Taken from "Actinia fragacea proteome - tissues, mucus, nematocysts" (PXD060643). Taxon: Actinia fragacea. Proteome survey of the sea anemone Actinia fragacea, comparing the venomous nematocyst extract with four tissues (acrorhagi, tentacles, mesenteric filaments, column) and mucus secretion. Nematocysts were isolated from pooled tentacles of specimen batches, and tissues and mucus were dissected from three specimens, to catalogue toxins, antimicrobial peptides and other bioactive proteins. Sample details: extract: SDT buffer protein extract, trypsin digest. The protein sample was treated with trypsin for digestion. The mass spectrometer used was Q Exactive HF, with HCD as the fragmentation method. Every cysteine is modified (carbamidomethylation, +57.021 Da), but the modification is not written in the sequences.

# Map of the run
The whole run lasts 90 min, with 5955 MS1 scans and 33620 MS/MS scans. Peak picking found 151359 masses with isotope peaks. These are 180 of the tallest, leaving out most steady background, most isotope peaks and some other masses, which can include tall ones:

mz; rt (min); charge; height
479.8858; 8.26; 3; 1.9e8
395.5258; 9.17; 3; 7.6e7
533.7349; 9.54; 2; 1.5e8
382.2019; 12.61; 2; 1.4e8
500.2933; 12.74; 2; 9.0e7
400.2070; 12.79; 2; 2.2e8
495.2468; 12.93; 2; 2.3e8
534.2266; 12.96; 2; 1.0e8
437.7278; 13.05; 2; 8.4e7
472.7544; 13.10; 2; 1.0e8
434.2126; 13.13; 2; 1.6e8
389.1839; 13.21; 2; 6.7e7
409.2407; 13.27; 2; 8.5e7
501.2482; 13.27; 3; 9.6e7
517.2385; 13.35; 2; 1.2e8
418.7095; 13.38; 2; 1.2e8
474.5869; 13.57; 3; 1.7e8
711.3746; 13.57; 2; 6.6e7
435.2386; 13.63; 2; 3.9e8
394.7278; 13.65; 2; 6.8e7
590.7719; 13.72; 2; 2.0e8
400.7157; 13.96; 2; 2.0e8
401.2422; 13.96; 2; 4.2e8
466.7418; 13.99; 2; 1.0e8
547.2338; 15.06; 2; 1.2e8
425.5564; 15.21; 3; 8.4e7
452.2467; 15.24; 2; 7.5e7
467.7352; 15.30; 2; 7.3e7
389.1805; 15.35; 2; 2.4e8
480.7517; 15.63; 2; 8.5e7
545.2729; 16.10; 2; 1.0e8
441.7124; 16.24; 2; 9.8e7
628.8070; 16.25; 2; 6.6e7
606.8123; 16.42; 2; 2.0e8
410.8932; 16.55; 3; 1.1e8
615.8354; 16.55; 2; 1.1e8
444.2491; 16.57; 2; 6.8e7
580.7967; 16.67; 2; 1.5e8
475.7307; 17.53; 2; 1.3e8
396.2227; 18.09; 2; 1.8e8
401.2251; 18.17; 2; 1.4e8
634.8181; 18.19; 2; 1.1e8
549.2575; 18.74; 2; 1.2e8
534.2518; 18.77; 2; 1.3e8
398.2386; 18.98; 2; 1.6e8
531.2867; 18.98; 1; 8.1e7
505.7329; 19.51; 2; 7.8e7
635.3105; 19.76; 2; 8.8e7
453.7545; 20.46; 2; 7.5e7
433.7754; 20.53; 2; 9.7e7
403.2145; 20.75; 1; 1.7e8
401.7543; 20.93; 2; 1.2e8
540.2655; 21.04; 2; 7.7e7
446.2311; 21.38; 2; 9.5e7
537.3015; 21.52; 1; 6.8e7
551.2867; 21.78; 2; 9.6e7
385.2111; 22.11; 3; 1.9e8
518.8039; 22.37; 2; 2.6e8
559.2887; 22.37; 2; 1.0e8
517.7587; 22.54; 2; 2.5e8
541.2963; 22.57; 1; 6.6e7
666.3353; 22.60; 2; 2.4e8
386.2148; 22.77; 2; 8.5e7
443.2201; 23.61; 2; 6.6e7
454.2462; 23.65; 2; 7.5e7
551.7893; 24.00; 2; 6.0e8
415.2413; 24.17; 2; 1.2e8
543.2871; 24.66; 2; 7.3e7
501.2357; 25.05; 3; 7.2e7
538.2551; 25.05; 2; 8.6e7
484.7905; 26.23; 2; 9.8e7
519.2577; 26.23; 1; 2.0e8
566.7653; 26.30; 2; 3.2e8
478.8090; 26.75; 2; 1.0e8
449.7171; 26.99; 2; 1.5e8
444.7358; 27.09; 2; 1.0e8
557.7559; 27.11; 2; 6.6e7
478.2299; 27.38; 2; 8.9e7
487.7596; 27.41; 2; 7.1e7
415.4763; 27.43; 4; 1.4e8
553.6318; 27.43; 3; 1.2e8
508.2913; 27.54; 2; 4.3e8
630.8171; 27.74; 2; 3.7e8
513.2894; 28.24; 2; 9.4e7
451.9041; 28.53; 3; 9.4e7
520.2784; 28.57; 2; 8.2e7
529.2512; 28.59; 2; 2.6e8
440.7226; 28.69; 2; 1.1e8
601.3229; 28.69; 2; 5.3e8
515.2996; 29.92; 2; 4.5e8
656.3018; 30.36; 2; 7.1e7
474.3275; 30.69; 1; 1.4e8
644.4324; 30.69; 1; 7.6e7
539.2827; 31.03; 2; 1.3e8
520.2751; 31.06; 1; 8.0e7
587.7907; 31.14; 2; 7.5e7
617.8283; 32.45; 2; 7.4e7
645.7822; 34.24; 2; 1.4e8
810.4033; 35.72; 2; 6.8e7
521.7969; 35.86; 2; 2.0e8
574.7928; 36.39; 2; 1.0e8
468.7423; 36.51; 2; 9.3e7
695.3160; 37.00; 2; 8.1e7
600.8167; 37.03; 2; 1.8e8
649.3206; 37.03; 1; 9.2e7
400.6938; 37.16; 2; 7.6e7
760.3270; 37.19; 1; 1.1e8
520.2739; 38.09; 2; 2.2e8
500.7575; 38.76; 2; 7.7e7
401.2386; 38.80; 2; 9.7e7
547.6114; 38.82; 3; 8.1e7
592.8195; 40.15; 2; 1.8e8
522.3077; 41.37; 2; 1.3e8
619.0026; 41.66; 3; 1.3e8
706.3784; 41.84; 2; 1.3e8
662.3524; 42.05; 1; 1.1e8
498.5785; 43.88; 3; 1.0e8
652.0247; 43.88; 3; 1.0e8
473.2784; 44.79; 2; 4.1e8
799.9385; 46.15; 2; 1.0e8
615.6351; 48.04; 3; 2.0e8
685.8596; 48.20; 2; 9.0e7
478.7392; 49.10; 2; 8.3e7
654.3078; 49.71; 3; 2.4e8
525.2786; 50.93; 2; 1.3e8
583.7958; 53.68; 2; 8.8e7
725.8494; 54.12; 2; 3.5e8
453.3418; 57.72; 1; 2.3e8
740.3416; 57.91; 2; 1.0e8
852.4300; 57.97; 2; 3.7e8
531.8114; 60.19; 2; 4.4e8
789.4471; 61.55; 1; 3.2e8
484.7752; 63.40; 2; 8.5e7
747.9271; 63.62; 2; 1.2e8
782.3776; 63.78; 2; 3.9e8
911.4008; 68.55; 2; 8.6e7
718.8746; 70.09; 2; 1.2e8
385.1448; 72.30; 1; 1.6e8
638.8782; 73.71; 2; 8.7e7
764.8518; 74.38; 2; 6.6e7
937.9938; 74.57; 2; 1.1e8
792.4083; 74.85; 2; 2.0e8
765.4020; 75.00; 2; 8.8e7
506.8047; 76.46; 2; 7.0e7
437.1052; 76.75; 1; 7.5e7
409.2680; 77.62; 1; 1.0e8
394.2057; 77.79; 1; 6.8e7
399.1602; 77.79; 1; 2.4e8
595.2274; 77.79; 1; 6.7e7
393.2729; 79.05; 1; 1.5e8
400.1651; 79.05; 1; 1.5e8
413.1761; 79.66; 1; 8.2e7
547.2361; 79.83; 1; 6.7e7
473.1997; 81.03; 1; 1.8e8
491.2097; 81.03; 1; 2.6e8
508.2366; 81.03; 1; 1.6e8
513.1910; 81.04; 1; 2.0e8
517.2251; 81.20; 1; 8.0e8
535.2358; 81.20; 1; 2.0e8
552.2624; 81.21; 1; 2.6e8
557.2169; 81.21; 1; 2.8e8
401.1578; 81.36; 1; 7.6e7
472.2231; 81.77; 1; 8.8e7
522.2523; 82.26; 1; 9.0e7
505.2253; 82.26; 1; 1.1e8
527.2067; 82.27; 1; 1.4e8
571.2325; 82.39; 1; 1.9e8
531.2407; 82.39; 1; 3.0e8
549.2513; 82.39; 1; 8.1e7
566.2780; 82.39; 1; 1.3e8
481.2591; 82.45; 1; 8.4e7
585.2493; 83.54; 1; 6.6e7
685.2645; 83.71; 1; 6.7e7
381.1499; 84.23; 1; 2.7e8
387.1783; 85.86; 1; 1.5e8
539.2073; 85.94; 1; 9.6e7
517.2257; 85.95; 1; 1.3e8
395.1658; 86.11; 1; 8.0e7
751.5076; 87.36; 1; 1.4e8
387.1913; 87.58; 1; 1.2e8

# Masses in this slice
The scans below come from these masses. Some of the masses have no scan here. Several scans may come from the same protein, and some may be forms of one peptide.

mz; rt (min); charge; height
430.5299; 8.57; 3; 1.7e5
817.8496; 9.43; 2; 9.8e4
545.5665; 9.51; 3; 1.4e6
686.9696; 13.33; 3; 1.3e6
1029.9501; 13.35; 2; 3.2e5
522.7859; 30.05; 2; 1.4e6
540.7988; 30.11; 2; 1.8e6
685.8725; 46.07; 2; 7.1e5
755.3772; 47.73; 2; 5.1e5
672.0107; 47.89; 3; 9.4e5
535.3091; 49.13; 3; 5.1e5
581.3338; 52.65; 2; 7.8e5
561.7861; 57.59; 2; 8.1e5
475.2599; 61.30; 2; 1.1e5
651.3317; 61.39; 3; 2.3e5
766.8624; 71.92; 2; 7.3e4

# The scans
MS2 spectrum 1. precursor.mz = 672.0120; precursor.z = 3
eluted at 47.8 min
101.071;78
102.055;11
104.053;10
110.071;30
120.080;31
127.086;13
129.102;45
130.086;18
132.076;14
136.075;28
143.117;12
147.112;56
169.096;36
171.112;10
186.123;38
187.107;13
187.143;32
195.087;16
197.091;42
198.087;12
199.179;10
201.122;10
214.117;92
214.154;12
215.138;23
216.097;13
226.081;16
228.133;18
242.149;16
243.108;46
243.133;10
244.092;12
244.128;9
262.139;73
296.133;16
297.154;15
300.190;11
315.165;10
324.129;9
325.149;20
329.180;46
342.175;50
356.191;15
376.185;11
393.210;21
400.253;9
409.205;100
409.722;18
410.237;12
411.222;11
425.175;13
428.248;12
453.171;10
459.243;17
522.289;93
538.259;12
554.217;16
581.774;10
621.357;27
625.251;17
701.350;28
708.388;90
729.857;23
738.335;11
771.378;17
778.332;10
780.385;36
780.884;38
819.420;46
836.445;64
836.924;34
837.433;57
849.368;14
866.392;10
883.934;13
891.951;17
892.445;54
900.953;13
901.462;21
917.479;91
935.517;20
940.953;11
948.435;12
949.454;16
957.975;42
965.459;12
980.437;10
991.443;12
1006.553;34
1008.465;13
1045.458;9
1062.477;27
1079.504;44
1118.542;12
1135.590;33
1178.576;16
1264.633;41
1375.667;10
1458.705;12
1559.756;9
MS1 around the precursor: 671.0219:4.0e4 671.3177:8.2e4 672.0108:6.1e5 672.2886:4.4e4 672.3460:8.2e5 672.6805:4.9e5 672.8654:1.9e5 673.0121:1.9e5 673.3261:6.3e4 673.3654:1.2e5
Ranked matches:
* VNQLTGHEEAVQSVLFDK	99%
Fragment assignments:
mz,ion
409.205,y3
522.289,y4
214.117,b2
708.388,y6
101.071,Q immonium
262.139,y2
836.445,y7
837.433,y15^2+ 13C
147.112,y1
892.445,y16-NH3^2+
342.175,b3
819.420,y7-NH3
243.108,internal NQ
129.102,y1-H2O
1079.504,b10
197.091,b2-NH3
957.975,y17^2+
1264.633,y11
780.884,y14^2+ 13C
186.123,a2
780.385,y14^2+
169.096,internal SV-H2O
1006.553,y9
836.924,y15^2+
1135.590,y10
187.143,internal LT-CO
120.080,F immonium
110.071,H immonium
701.350,y12^2+
621.357,y5
1062.477,b10-NH3
729.857,y13^2+
215.138,internal LT
901.462,y16^2+ 13C
325.149,b3-NH3
935.517,y8
130.086,y1-NH3
228.133,internal VQ
409.722,y7-H2O^2+
891.951,y16-H2O^2+
771.378,y14-H2O^2+
949.454,y17-NH3^2+
1178.576,b11
195.087,internal GH
296.133,internal TGH
242.149,internal QL
297.154,internal VQS-H2O
356.191,internal NQL
1008.465,b9
216.097,internal QS
425.175,internal TGHE
187.107,internal SV
900.953,y16^2+
143.117,internal AV-CO
991.443,b9-NH3
428.248,internal QSVL
214.154,internal QL-CO
198.087,internal QS-H2O
1458.705,y13
300.190,internal SVL
102.055,E immonium
376.185,internal LFD
453.171,internal GHEE
171.112,internal AV
315.165,internal VQS
244.128,y2-H2O
324.129,internal GHE
1559.756,y14

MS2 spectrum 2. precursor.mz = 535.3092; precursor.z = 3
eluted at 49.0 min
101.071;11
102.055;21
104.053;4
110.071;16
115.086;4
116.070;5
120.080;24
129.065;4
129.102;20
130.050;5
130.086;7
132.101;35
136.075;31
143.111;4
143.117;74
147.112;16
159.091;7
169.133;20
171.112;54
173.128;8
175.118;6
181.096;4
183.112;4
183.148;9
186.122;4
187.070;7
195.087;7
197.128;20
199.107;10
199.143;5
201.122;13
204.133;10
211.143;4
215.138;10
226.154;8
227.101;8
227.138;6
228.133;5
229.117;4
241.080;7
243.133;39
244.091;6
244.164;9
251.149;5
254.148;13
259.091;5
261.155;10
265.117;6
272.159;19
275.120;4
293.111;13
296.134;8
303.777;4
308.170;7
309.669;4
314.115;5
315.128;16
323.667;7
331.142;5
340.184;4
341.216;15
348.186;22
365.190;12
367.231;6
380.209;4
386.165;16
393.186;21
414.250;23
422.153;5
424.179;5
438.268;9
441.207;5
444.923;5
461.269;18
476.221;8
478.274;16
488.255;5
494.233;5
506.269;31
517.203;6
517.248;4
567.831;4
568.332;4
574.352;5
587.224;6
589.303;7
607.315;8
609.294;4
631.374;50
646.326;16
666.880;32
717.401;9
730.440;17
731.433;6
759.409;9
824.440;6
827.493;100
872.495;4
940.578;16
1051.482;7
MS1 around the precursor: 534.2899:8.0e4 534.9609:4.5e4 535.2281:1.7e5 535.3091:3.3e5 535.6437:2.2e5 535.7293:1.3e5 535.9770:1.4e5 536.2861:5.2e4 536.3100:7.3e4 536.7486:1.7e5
Ranked matches:
* GLTPTGHLPVGLLSGGK	99%
Fragment assignments:
mz,ion
827.493,y9
143.117,a2
171.112,b2
631.374,y7
666.880,y14^2+
506.269,internal PTGHL
414.250,y9^2+
348.186,y4
393.186,internal PTGH
129.102,y1-H2O
169.133,internal PV-CO
197.128,internal PV
272.159,b3
461.269,y5
730.440,y8
940.578,y10
110.071,H immonium
147.112,y1
646.326,b7-H2O
254.148,b3-H2O
201.122,internal LS
215.138,internal LT
204.133,y2
261.155,y3
199.107,internal TP
183.148,internal LP-CO
244.164,a3
759.409,b8-H2O
717.401,y15^2+
296.134,internal TGH
173.128,internal LS-CO
308.170,internal GHL
130.086,y1-NH3
195.087,internal GH
323.667,b7-H2O^2+
367.231,internal LPVG
574.352,y6
444.923,y14^3+
251.149,internal HL
380.209,b8-H2O^2+
183.112,internal LS-H2O
186.122,y2-H2O
568.332,y12^2+ 13C
567.831,y12^2+
211.143,internal LP
181.096,internal TP-H2O

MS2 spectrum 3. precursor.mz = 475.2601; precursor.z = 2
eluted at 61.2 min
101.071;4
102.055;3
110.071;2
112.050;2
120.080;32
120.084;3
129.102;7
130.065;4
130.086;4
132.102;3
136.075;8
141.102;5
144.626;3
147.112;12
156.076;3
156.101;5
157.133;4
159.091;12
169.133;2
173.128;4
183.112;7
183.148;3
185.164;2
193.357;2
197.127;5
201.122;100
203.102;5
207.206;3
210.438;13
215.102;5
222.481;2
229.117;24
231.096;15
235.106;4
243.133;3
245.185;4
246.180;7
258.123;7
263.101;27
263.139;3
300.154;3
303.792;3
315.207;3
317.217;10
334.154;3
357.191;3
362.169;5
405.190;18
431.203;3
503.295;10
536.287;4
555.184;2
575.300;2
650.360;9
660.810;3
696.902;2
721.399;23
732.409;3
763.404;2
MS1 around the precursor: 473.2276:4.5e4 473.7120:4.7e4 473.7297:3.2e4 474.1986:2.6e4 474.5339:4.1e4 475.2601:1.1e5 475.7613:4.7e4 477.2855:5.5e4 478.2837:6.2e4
Ranked matches:
* DLAFWAVK	99%
Fragment assignments:
mz,ion
201.122,a2
120.080,F immonium
229.117,b2
721.399,y6
405.190,internal AFW
159.091,W immonium
147.112,y1
317.217,y3
503.295,y4
650.360,y5
246.180,y2
258.123,internal WA
129.102,y1-H2O
130.086,y1-NH3
334.154,internal FW
300.154,b3
357.191,internal WAV

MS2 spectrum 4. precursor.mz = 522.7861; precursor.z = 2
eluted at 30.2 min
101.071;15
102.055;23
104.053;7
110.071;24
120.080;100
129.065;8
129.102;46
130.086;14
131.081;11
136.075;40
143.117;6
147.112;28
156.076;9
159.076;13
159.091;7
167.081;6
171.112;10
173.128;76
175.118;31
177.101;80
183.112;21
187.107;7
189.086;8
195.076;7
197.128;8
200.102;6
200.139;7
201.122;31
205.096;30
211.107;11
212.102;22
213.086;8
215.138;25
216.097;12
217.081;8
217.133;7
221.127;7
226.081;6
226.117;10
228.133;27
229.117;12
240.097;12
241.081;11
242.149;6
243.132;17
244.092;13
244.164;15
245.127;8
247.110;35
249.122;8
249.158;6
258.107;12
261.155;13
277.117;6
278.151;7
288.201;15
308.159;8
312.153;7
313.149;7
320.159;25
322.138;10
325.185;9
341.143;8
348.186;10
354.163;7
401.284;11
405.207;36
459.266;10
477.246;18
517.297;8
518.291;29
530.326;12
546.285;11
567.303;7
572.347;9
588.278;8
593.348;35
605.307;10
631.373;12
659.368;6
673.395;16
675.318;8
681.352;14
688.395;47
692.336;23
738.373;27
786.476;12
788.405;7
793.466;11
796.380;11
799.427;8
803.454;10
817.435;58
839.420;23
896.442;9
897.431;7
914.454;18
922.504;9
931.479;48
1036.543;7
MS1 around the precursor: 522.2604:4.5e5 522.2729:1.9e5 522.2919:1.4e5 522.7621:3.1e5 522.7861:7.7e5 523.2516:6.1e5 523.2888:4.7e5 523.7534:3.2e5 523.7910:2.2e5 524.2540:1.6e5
Ranked matches:
* INEGTELLR	99%
Fragment assignments:
mz,ion
817.435,y7
931.479,y8
688.395,y6
175.118,y1
228.133,b2
102.055,E immonium
914.454,y8-NH3
288.201,y2
530.326,y4
631.373,y5
211.107,b2-NH3
401.284,y3
799.427,y7-H2O
200.139,a2

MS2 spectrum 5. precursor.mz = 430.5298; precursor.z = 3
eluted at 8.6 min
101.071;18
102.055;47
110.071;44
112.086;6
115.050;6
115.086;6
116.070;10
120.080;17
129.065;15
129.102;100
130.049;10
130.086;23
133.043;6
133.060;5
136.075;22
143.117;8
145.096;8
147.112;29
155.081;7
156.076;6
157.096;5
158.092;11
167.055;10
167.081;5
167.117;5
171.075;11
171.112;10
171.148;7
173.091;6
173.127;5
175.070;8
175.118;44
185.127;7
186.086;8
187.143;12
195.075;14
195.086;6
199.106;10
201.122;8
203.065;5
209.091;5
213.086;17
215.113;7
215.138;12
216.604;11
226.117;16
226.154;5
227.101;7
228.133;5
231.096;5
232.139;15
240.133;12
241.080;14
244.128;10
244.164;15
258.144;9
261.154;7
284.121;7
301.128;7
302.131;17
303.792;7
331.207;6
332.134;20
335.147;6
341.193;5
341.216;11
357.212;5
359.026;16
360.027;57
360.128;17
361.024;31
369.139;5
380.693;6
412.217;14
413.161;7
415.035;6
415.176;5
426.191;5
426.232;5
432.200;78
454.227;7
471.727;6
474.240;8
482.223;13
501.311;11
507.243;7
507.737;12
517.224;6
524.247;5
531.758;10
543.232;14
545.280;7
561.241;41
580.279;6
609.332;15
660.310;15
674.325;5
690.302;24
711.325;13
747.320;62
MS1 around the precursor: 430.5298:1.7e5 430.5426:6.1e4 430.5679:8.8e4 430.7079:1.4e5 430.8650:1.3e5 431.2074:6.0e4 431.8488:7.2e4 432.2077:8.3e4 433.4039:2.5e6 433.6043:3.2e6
Ranked matches:
* EEQDKVEPCR	99%
Fragment assignments:
mz,ion
432.200,y3
102.055,a1
175.118,y1
561.241,y4
101.071,Q immonium
660.310,y5
543.232,y4-H2O
241.080,b2-H2O
711.325,b6-H2O
507.737,y8-NH3^2+
158.092,y1-NH3
216.604,y3^2+
507.243,y8-H2O^2+
133.043,C(cam) immonium
112.086,R-NH3 immonium
335.147,y2
231.096,a2
369.139,b3-H2O
415.176,y3-NH3
357.212,internal KVE

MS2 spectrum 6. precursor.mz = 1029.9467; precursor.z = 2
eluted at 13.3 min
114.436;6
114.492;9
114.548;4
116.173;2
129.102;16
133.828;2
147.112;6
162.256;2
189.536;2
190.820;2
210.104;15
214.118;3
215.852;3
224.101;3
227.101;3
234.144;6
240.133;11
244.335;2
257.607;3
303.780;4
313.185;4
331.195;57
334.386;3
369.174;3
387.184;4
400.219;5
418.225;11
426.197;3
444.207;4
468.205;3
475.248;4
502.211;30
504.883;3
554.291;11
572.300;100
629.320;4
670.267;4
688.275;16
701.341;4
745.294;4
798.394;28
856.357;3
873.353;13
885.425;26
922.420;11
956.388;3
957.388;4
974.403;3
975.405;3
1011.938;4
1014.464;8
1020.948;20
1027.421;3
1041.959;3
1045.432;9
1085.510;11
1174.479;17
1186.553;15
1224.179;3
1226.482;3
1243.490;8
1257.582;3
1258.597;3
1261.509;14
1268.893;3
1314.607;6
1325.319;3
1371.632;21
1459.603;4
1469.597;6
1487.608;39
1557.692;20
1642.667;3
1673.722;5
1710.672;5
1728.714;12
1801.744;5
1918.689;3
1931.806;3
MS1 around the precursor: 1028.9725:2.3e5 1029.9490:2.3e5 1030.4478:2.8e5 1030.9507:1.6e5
Ranked matches:
* KEEDGEGGATAESPEPGSPSK	90%
Fragment assignments:
mz,ion
572.300,y6
331.195,y3
1487.608,b15
502.211,b4
798.394,y8
885.425,y9
1371.632,y15
1557.692,y17
1020.948,p-H2O^2+
1174.479,b12
129.102,y1-H2O
688.275,b6
1186.553,y12
1261.509,b13
873.353,b9
1728.714,b18
554.291,y6-H2O
1085.510,y11
418.225,y4
240.133,b2-H2O
1045.432,b11
1243.490,b13-H2O
1014.464,y10
147.112,y1
1469.597,b15-H2O
234.144,y2
1314.607,y14
400.219,y4-H2O
475.248,y5
745.294,b7
387.184,b3
670.267,b6-H2O
1459.603,a15
313.185,y3-H2O
957.388,b10-H2O 13C
701.341,y7
975.405,b10 13C
956.388,b10-H2O
1257.582,y13
974.403,b10
227.101,internal PE
369.174,b3-H2O
468.205,internal PEPGS
1027.421,b11-H2O
426.197,internal PGSPS

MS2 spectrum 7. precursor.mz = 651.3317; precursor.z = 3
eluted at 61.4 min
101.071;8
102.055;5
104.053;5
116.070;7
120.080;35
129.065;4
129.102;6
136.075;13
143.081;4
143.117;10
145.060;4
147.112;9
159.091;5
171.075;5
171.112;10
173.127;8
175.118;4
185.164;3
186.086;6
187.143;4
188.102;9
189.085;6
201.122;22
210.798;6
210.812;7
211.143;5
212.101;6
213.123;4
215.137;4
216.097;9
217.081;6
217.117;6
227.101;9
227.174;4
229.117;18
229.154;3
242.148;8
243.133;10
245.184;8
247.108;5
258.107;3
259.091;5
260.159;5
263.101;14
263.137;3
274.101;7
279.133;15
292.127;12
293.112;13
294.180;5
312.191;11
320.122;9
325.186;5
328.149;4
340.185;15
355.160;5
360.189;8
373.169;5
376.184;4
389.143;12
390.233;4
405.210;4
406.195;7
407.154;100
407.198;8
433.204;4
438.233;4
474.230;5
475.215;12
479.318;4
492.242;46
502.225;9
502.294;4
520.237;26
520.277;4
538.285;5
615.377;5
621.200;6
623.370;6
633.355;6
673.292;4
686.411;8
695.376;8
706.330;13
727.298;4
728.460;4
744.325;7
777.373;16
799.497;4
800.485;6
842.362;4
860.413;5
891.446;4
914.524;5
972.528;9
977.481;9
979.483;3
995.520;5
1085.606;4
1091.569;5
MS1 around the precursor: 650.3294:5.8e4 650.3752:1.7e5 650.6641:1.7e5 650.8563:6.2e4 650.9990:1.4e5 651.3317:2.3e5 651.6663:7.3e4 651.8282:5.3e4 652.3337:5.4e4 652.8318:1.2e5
Ranked matches:
* VAFDPSGSVLSIASNDGSVK with an M+2 precursor	90%
Fragment assignments:
mz,ion
120.080,F immonium
777.373,y8
706.330,y7
171.112,b2
143.117,a2
977.481,y10
147.112,y1
129.102,y1-H2O
860.413,b9
405.210,a4
433.204,b4
390.233,y4
229.154,y2-NH3

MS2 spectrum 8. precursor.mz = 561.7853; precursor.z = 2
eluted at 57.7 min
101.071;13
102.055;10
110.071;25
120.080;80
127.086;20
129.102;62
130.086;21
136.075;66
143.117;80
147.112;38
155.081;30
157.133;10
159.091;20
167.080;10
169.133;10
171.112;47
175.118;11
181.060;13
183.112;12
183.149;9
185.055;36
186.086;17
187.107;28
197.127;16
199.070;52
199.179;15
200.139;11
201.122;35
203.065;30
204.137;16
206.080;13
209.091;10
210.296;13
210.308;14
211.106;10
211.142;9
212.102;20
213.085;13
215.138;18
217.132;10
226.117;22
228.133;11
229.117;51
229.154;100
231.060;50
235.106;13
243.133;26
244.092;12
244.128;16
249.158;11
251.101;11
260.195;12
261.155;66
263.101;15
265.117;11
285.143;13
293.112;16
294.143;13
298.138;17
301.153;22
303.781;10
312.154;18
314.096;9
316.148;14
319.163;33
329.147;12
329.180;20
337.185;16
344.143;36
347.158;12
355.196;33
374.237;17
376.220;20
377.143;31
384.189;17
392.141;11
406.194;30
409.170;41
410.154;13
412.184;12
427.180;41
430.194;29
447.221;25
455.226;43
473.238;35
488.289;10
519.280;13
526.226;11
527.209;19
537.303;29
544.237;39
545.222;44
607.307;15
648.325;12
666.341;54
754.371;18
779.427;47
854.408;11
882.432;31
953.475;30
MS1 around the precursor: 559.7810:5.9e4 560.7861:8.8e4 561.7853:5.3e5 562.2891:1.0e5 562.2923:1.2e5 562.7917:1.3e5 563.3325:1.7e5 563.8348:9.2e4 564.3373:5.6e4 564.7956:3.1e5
Ranked matches:
* DDLLEYINK	99%
Fragment assignments:
mz,ion
136.075,Y immonium
261.155,y2
129.102,y1-H2O
666.341,y5
231.060,b2
779.427,y6
147.112,y1
344.143,b3
406.194,internal LEY
203.065,a2
537.303,y4
130.086,y1-NH3
374.237,y3
244.128,y2-NH3
316.148,a3
519.280,internal LLEY
648.325,y5-H2O
102.055,E immonium

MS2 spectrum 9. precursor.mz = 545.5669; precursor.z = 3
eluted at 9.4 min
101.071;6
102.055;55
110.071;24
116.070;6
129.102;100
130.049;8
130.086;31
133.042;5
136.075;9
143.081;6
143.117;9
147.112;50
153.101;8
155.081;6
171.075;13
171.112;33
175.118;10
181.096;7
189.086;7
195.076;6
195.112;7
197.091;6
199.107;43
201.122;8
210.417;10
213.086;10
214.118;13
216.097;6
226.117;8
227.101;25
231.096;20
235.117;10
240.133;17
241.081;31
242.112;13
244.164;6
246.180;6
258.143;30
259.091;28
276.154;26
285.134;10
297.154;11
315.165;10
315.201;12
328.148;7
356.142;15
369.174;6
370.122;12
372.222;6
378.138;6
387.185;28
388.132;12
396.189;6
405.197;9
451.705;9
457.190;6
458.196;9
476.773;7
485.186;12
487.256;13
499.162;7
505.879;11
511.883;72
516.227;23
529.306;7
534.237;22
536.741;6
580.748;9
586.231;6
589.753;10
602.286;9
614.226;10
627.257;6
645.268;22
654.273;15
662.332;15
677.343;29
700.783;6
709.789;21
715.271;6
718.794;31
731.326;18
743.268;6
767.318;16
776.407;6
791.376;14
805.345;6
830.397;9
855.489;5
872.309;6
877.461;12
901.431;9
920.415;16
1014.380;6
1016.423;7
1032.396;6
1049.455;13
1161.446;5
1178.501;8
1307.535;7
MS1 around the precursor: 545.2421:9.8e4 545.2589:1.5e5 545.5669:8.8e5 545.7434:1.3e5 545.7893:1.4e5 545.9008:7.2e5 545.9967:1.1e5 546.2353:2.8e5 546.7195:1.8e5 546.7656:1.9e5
Ranked matches:
* TPEEEEEEKEEEK	99%
Fragment assignments:
mz,ion
129.102,y1-H2O
511.883,y12^3+
102.055,E immonium
147.112,y1
199.107,b2
171.112,a2
130.086,y1-NH3
718.794,y11^2+
258.143,y2-H2O
387.185,y3-H2O
276.154,y2
516.227,y4-H2O
534.237,y4
645.268,y10-H2O^2+
709.789,y11-H2O^2+
767.318,y12^2+
920.415,y7
654.273,y10^2+
662.332,y5
356.142,internal PEE
791.376,y6
1049.455,y8
388.132,internal EEE
485.186,internal PEEE
370.122,internal EEE-H2O
589.753,y9^2+
614.226,internal PEEEE
451.705,y7-H2O^2+
405.197,y3
580.748,y9-H2O^2+
1178.501,y9
181.096,b2-H2O
1307.535,y10
328.148,b3
743.268,internal PEEEEE
586.231,b5
396.189,y6^2+
457.190,b4
715.271,b6

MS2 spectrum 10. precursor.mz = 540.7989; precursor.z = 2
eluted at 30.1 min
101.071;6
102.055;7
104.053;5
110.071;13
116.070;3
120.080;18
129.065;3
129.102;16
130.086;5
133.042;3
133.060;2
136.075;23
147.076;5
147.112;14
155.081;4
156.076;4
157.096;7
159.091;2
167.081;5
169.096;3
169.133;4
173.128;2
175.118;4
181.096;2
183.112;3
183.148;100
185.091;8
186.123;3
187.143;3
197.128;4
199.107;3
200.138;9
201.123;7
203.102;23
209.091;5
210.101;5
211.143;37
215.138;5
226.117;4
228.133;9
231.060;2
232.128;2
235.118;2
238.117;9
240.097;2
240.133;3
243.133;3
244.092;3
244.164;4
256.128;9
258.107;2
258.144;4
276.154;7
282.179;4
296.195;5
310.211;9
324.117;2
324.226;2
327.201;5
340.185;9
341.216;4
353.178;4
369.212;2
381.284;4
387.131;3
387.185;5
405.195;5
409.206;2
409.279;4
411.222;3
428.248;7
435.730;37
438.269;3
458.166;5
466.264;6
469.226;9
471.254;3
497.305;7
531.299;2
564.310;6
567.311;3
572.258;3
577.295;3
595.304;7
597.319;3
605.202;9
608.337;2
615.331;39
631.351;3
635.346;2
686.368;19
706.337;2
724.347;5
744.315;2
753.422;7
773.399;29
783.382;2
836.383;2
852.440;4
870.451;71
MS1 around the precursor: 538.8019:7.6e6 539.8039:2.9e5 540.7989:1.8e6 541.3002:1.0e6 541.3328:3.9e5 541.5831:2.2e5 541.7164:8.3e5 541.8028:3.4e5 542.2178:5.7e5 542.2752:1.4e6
Ranked matches:
* PLPSAPIEEK	99%
Fragment assignments:
mz,ion
183.148,a2
870.451,y8
615.331,y5
435.730,y8^2+
211.143,b2
773.399,y7
686.368,y6
129.102,y1-H2O
147.112,y1
340.185,internal PIE
469.226,internal PIEE
238.117,internal PSA-H2O
256.128,internal PSA
185.091,internal PS
595.304,internal PSAPIE
276.154,y2
157.096,internal PS-CO
102.055,E immonium
466.264,b5
215.138,internal IE-CO
387.185,y3-H2O
130.086,y1-NH3
167.081,internal PS-H2O
405.195,y3
258.144,y2-H2O
282.179,internal API
852.440,y8-H2O
353.178,internal PSAP
411.222,internal APIE
438.269,a5
243.133,internal IE
169.096,internal AP
597.319,y5-H2O
369.212,internal LPSA

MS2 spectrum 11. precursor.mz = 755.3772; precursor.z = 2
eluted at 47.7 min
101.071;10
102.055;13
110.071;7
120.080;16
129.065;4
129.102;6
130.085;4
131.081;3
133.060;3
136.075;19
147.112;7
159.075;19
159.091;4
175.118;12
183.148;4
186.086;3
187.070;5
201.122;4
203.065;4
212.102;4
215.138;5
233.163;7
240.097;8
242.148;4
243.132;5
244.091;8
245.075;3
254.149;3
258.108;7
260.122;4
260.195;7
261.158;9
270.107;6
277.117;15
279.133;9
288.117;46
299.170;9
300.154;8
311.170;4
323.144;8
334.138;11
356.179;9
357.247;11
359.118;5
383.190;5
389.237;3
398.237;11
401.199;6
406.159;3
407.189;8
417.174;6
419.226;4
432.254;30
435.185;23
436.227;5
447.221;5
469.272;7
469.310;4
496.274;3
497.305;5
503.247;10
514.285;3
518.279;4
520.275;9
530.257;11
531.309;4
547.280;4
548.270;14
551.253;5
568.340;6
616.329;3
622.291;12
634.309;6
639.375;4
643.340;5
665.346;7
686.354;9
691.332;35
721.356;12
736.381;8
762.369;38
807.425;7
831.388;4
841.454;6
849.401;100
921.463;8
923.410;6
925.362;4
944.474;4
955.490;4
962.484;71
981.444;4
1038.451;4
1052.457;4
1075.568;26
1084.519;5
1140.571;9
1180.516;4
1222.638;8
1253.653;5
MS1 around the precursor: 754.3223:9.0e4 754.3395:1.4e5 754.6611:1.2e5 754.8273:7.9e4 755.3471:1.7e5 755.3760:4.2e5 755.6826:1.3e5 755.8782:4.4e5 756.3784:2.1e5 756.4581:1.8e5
Ranked matches:
* TGEFLLSAGSDGTVR	99%
Fragment assignments:
mz,ion
849.401,y9
962.484,y10
288.117,b3
762.369,y8
691.332,y7
432.254,y4
1075.568,y11
435.185,b4
159.075,b2
120.080,F immonium
277.117,internal EF
548.270,b5
102.055,E immonium
175.118,y1
334.138,internal GEF
530.257,b5-H2O
101.071,internal AG-CO
261.158,internal FL
520.275,a5
1222.638,y12
407.189,a4
233.163,internal FL-CO
417.174,b4-H2O
634.309,y6
270.107,b3-H2O
643.340,b6-H2O
447.221,internal GEFL
187.070,internal GE
831.388,y9-H2O
129.065,internal AG
944.474,y10-H2O
547.280,y5
201.122,internal LS
203.065,internal SD
260.122,a3
131.081,a2

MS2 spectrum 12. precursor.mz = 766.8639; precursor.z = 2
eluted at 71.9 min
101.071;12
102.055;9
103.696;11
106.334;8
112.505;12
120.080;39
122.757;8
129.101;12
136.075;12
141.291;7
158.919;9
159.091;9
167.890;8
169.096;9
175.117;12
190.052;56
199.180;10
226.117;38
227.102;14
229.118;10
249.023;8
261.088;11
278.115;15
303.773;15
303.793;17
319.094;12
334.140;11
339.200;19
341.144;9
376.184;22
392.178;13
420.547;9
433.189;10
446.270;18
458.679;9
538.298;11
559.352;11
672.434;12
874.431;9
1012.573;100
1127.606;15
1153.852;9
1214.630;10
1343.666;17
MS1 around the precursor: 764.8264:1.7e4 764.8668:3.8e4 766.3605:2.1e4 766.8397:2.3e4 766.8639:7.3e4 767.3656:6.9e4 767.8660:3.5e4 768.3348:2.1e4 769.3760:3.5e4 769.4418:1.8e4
Ranked matches:
* (ac)-M(ox)ESDPNELLSALR	99%
Fragment assignments:
mz,ion
1012.573,y9
190.052,b1
446.270,y4
1343.666,y12
1127.606,y10
672.434,y6
175.117,y1
319.094,b2
559.352,y5
1214.630,y11
102.055,E immonium
341.144,internal PNE

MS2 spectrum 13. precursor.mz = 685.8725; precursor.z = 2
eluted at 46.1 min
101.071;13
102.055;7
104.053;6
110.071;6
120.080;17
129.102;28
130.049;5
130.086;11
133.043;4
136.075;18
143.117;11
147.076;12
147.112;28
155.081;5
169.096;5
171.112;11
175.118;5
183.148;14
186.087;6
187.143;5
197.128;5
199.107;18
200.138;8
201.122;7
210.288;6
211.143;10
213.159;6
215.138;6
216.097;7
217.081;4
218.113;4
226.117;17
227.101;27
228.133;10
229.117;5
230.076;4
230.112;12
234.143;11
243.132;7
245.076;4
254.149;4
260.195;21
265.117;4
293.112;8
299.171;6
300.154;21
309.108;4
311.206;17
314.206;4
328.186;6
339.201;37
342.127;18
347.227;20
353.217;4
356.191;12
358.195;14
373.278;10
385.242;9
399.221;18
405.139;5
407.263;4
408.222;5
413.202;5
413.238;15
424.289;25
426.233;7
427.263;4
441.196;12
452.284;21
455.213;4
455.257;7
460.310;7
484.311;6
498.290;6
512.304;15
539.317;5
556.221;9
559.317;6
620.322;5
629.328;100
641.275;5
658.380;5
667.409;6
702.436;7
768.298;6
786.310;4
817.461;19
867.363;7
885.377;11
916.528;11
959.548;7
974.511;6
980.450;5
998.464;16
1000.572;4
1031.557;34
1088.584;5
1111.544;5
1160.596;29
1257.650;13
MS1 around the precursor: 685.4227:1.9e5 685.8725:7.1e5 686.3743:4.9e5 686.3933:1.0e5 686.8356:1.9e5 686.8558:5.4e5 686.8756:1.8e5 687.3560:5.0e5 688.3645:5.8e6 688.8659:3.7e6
Ranked matches:
* IPEDVDETVIIK	99%
Fragment assignments:
mz,ion
629.328,y11^2+
1031.557,y9
1160.596,y10
129.102,y1-H2O
147.112,y1
260.195,y2
817.461,y7
342.127,internal PED
998.464,b9
183.148,a2
1257.650,y11
441.196,internal PEDV
130.086,y1-NH3
916.528,y8
211.143,b2
373.278,y3
556.221,internal PEDVD
102.055,E immonium
702.436,y6
1111.544,b10
980.450,b9-H2O
620.322,y11-H2O^2+
455.213,b4
314.206,internal TVI

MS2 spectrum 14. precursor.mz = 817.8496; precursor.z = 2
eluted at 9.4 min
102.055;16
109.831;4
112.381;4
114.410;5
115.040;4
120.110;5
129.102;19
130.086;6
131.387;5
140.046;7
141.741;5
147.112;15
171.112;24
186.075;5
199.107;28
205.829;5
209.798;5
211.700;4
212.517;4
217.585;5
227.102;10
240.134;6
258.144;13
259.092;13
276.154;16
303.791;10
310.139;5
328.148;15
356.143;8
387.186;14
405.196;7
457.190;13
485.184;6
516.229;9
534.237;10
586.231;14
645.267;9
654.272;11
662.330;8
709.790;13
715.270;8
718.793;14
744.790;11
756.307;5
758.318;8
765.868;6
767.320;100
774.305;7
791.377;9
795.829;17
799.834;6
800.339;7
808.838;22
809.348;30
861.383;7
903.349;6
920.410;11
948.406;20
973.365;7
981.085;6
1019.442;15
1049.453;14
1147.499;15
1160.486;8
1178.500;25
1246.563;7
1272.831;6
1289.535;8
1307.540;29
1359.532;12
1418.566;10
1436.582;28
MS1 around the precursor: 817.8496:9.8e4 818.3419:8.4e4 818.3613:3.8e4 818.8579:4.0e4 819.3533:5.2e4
The same neutral mass as scan 9, at another charge and at about the same time. Shared peaks include that scan's y6, y7, y8, y9, y10, y10^2+, y11^2+ and y12^2+.
Ranked matches:
* TPEEEEEEKEEEK	99%
Fragment assignments:
mz,ion
767.320,y12^2+
1307.540,y10
199.107,b2
1436.582,y11
1178.500,y9
171.112,a2
808.838,p-H2O^2+
129.102,y1-H2O
102.055,E immonium
276.154,y2
328.148,b3
147.112,y1
1049.453,y8
718.793,y11^2+
387.186,y3-H2O
586.231,b5
457.190,b4
709.790,y11-H2O^2+
258.144,y2-H2O
259.092,internal EE
1359.532,b11
920.410,y7
654.272,y10^2+
744.790,b12^2+
227.102,internal PE
1418.566,y11-H2O
534.237,y4
645.267,y10-H2O^2+
791.377,y6
516.229,y4-H2O
758.318,y12-H2O^2+
356.143,internal PEE
1289.535,y10-H2O
715.270,b6
1160.486,y9-H2O
662.330,y5
405.196,y3
973.365,b8
130.086,y1-NH3
485.184,internal PEEE
310.139,b3-H2O

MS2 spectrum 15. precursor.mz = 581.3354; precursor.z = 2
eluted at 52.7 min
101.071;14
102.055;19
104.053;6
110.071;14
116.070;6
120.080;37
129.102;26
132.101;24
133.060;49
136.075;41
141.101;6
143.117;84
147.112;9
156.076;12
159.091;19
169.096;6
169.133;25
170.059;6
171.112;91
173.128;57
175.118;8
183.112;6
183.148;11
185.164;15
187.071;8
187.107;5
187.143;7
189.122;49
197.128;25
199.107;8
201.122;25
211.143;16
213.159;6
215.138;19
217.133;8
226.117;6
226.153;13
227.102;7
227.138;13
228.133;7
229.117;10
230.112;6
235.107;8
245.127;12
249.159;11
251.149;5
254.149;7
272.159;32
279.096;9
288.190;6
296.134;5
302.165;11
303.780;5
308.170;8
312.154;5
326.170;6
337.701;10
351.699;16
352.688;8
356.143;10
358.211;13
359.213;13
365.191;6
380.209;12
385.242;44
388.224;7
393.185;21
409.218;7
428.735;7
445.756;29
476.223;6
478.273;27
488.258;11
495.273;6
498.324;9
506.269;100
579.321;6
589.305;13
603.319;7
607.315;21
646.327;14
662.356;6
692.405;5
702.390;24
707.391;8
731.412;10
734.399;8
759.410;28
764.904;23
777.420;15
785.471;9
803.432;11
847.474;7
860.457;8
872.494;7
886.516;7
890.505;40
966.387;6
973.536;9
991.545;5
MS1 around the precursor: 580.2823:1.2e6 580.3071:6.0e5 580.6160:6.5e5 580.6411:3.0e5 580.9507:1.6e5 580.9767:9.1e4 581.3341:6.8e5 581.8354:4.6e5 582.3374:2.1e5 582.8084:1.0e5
Compared with scan 2, the neutral mass is about 442.25 Da lighter. Shared peaks include scan 2's b2 and b3. Shifted by that mass: that scan's y6 to 132.101 (y1 here), y7 to 189.122 (y2 here), y8 to 288.190 (y3 here), y9 to 385.242 (y4 here), y10 to 498.324 (y5 here).
Ranked matches:
* GLTPTGHLPVGL	99%
Fragment assignments:
mz,ion
506.269,internal PTGHL
171.112,b2
143.117,a2
189.122,y2
385.242,y4
890.505,y9
272.159,b3
445.756,y9^2+
759.410,b8-H2O
478.273,b10-H2O^2+
132.101,y1
393.185,internal PTGH
777.420,b8
110.071,H immonium
646.327,b7-H2O
380.209,b8-H2O^2+
498.324,y5
973.536,b10
308.170,internal GHL
409.218,internal TGHL
603.319,internal PTGHLP
428.735,b9-H2O^2+
254.149,b3-H2O
388.224,y8-H2O^2+
872.494,y9-H2O
288.190,y3
991.545,y10
296.134,internal TGH
692.405,y7

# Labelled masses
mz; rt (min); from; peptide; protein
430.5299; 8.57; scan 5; EEQDKVEPCR; Mitochondrial-processing peptidase subunit beta (A0A6P8IZ41)
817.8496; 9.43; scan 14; TPEEEEEEKEEEK; Alpha-adducin-like (A0A6P8HWJ8)
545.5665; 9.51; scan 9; TPEEEEEEKEEEK; Alpha-adducin-like (A0A6P8HWJ8)
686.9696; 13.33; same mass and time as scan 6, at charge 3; KEEDGEGGATAESPEPGSPSK; Alpha-adducin-like (A0A6P8HWJ8)
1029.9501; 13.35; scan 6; KEEDGEGGATAESPEPGSPSK; Alpha-adducin-like (A0A6P8HWJ8)
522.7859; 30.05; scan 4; INEGTELLR; Serine/threonine-protein phosphatase (A0A6P8ID42)
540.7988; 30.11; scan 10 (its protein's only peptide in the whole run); PLPSAPIEEK; non-specific serine/threonine protein kinase (A0A6P8HDN0) (rests on one peptide)
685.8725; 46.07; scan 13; IPEDVDETVIIK; Alpha-adducin-like (A0A6P8HWJ8)
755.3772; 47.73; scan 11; TGEFLLSAGSDGTVR; Sperm-associated antigen 16 protein-like (A0A6P8I403)
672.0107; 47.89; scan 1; VNQLTGHEEAVQSVLFDK; Sperm-associated antigen 16 protein-like (A0A6P8I403)
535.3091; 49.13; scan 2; GLTPTGHLPVGLLSGGK; Serine/threonine-protein phosphatase (A0A6P8ID42)
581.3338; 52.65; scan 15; GLTPTGHLPVGL; Serine/threonine-protein phosphatase (A0A6P8ID42)
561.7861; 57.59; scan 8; DDLLEYINK; Mitochondrial-processing peptidase subunit beta (A0A6P8IZ41)
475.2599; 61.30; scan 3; DLAFWAVK; Alpha-adducin-like (A0A6P8HWJ8)
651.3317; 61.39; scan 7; VAFDPSGSVLSIASNDGSVK with an M+2 precursor; Sperm-associated antigen 16 protein-like (A0A6P8I403)
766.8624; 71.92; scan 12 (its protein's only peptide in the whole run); (ac)-M(ox)ESDPNELLSALR; Amyloid beta A4 precursor protein-binding family B member 1-interacting protein-like isoform X1 (A0A6P8I998) (rests on one peptide)

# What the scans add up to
- Scans 1, 7 and 11: 3 peptides of Sperm-associated antigen 16 protein-like (LOC116298335, A0A6P8I403, Actinia tenebrosa). These scans cover residues 534-553 and 562-594 of its 597 residues.
- Scans 2, 4 and 15: 3 peptides of Serine/threonine-protein phosphatase (LOC116299393, A0A6P8ID42, Actinia tenebrosa). These scans cover residues 62-70 and 422-438 of its 481 residues.
- Scans 3, 6, 9, 13 and 14: 4 peptides of Alpha-adducin-like (LOC116296815, A0A6P8HWJ8, Actinia tenebrosa). These scans cover residues 289-296, 437-448, 553-565 and 576-596 of its 629 residues.
- Scans 5 and 8: 2 peptides of Mitochondrial-processing peptidase subunit beta (LOC116305449, A0A6P8IZ41, Actinia tenebrosa). These scans cover residues 221-229 and 265-274 of its 485 residues.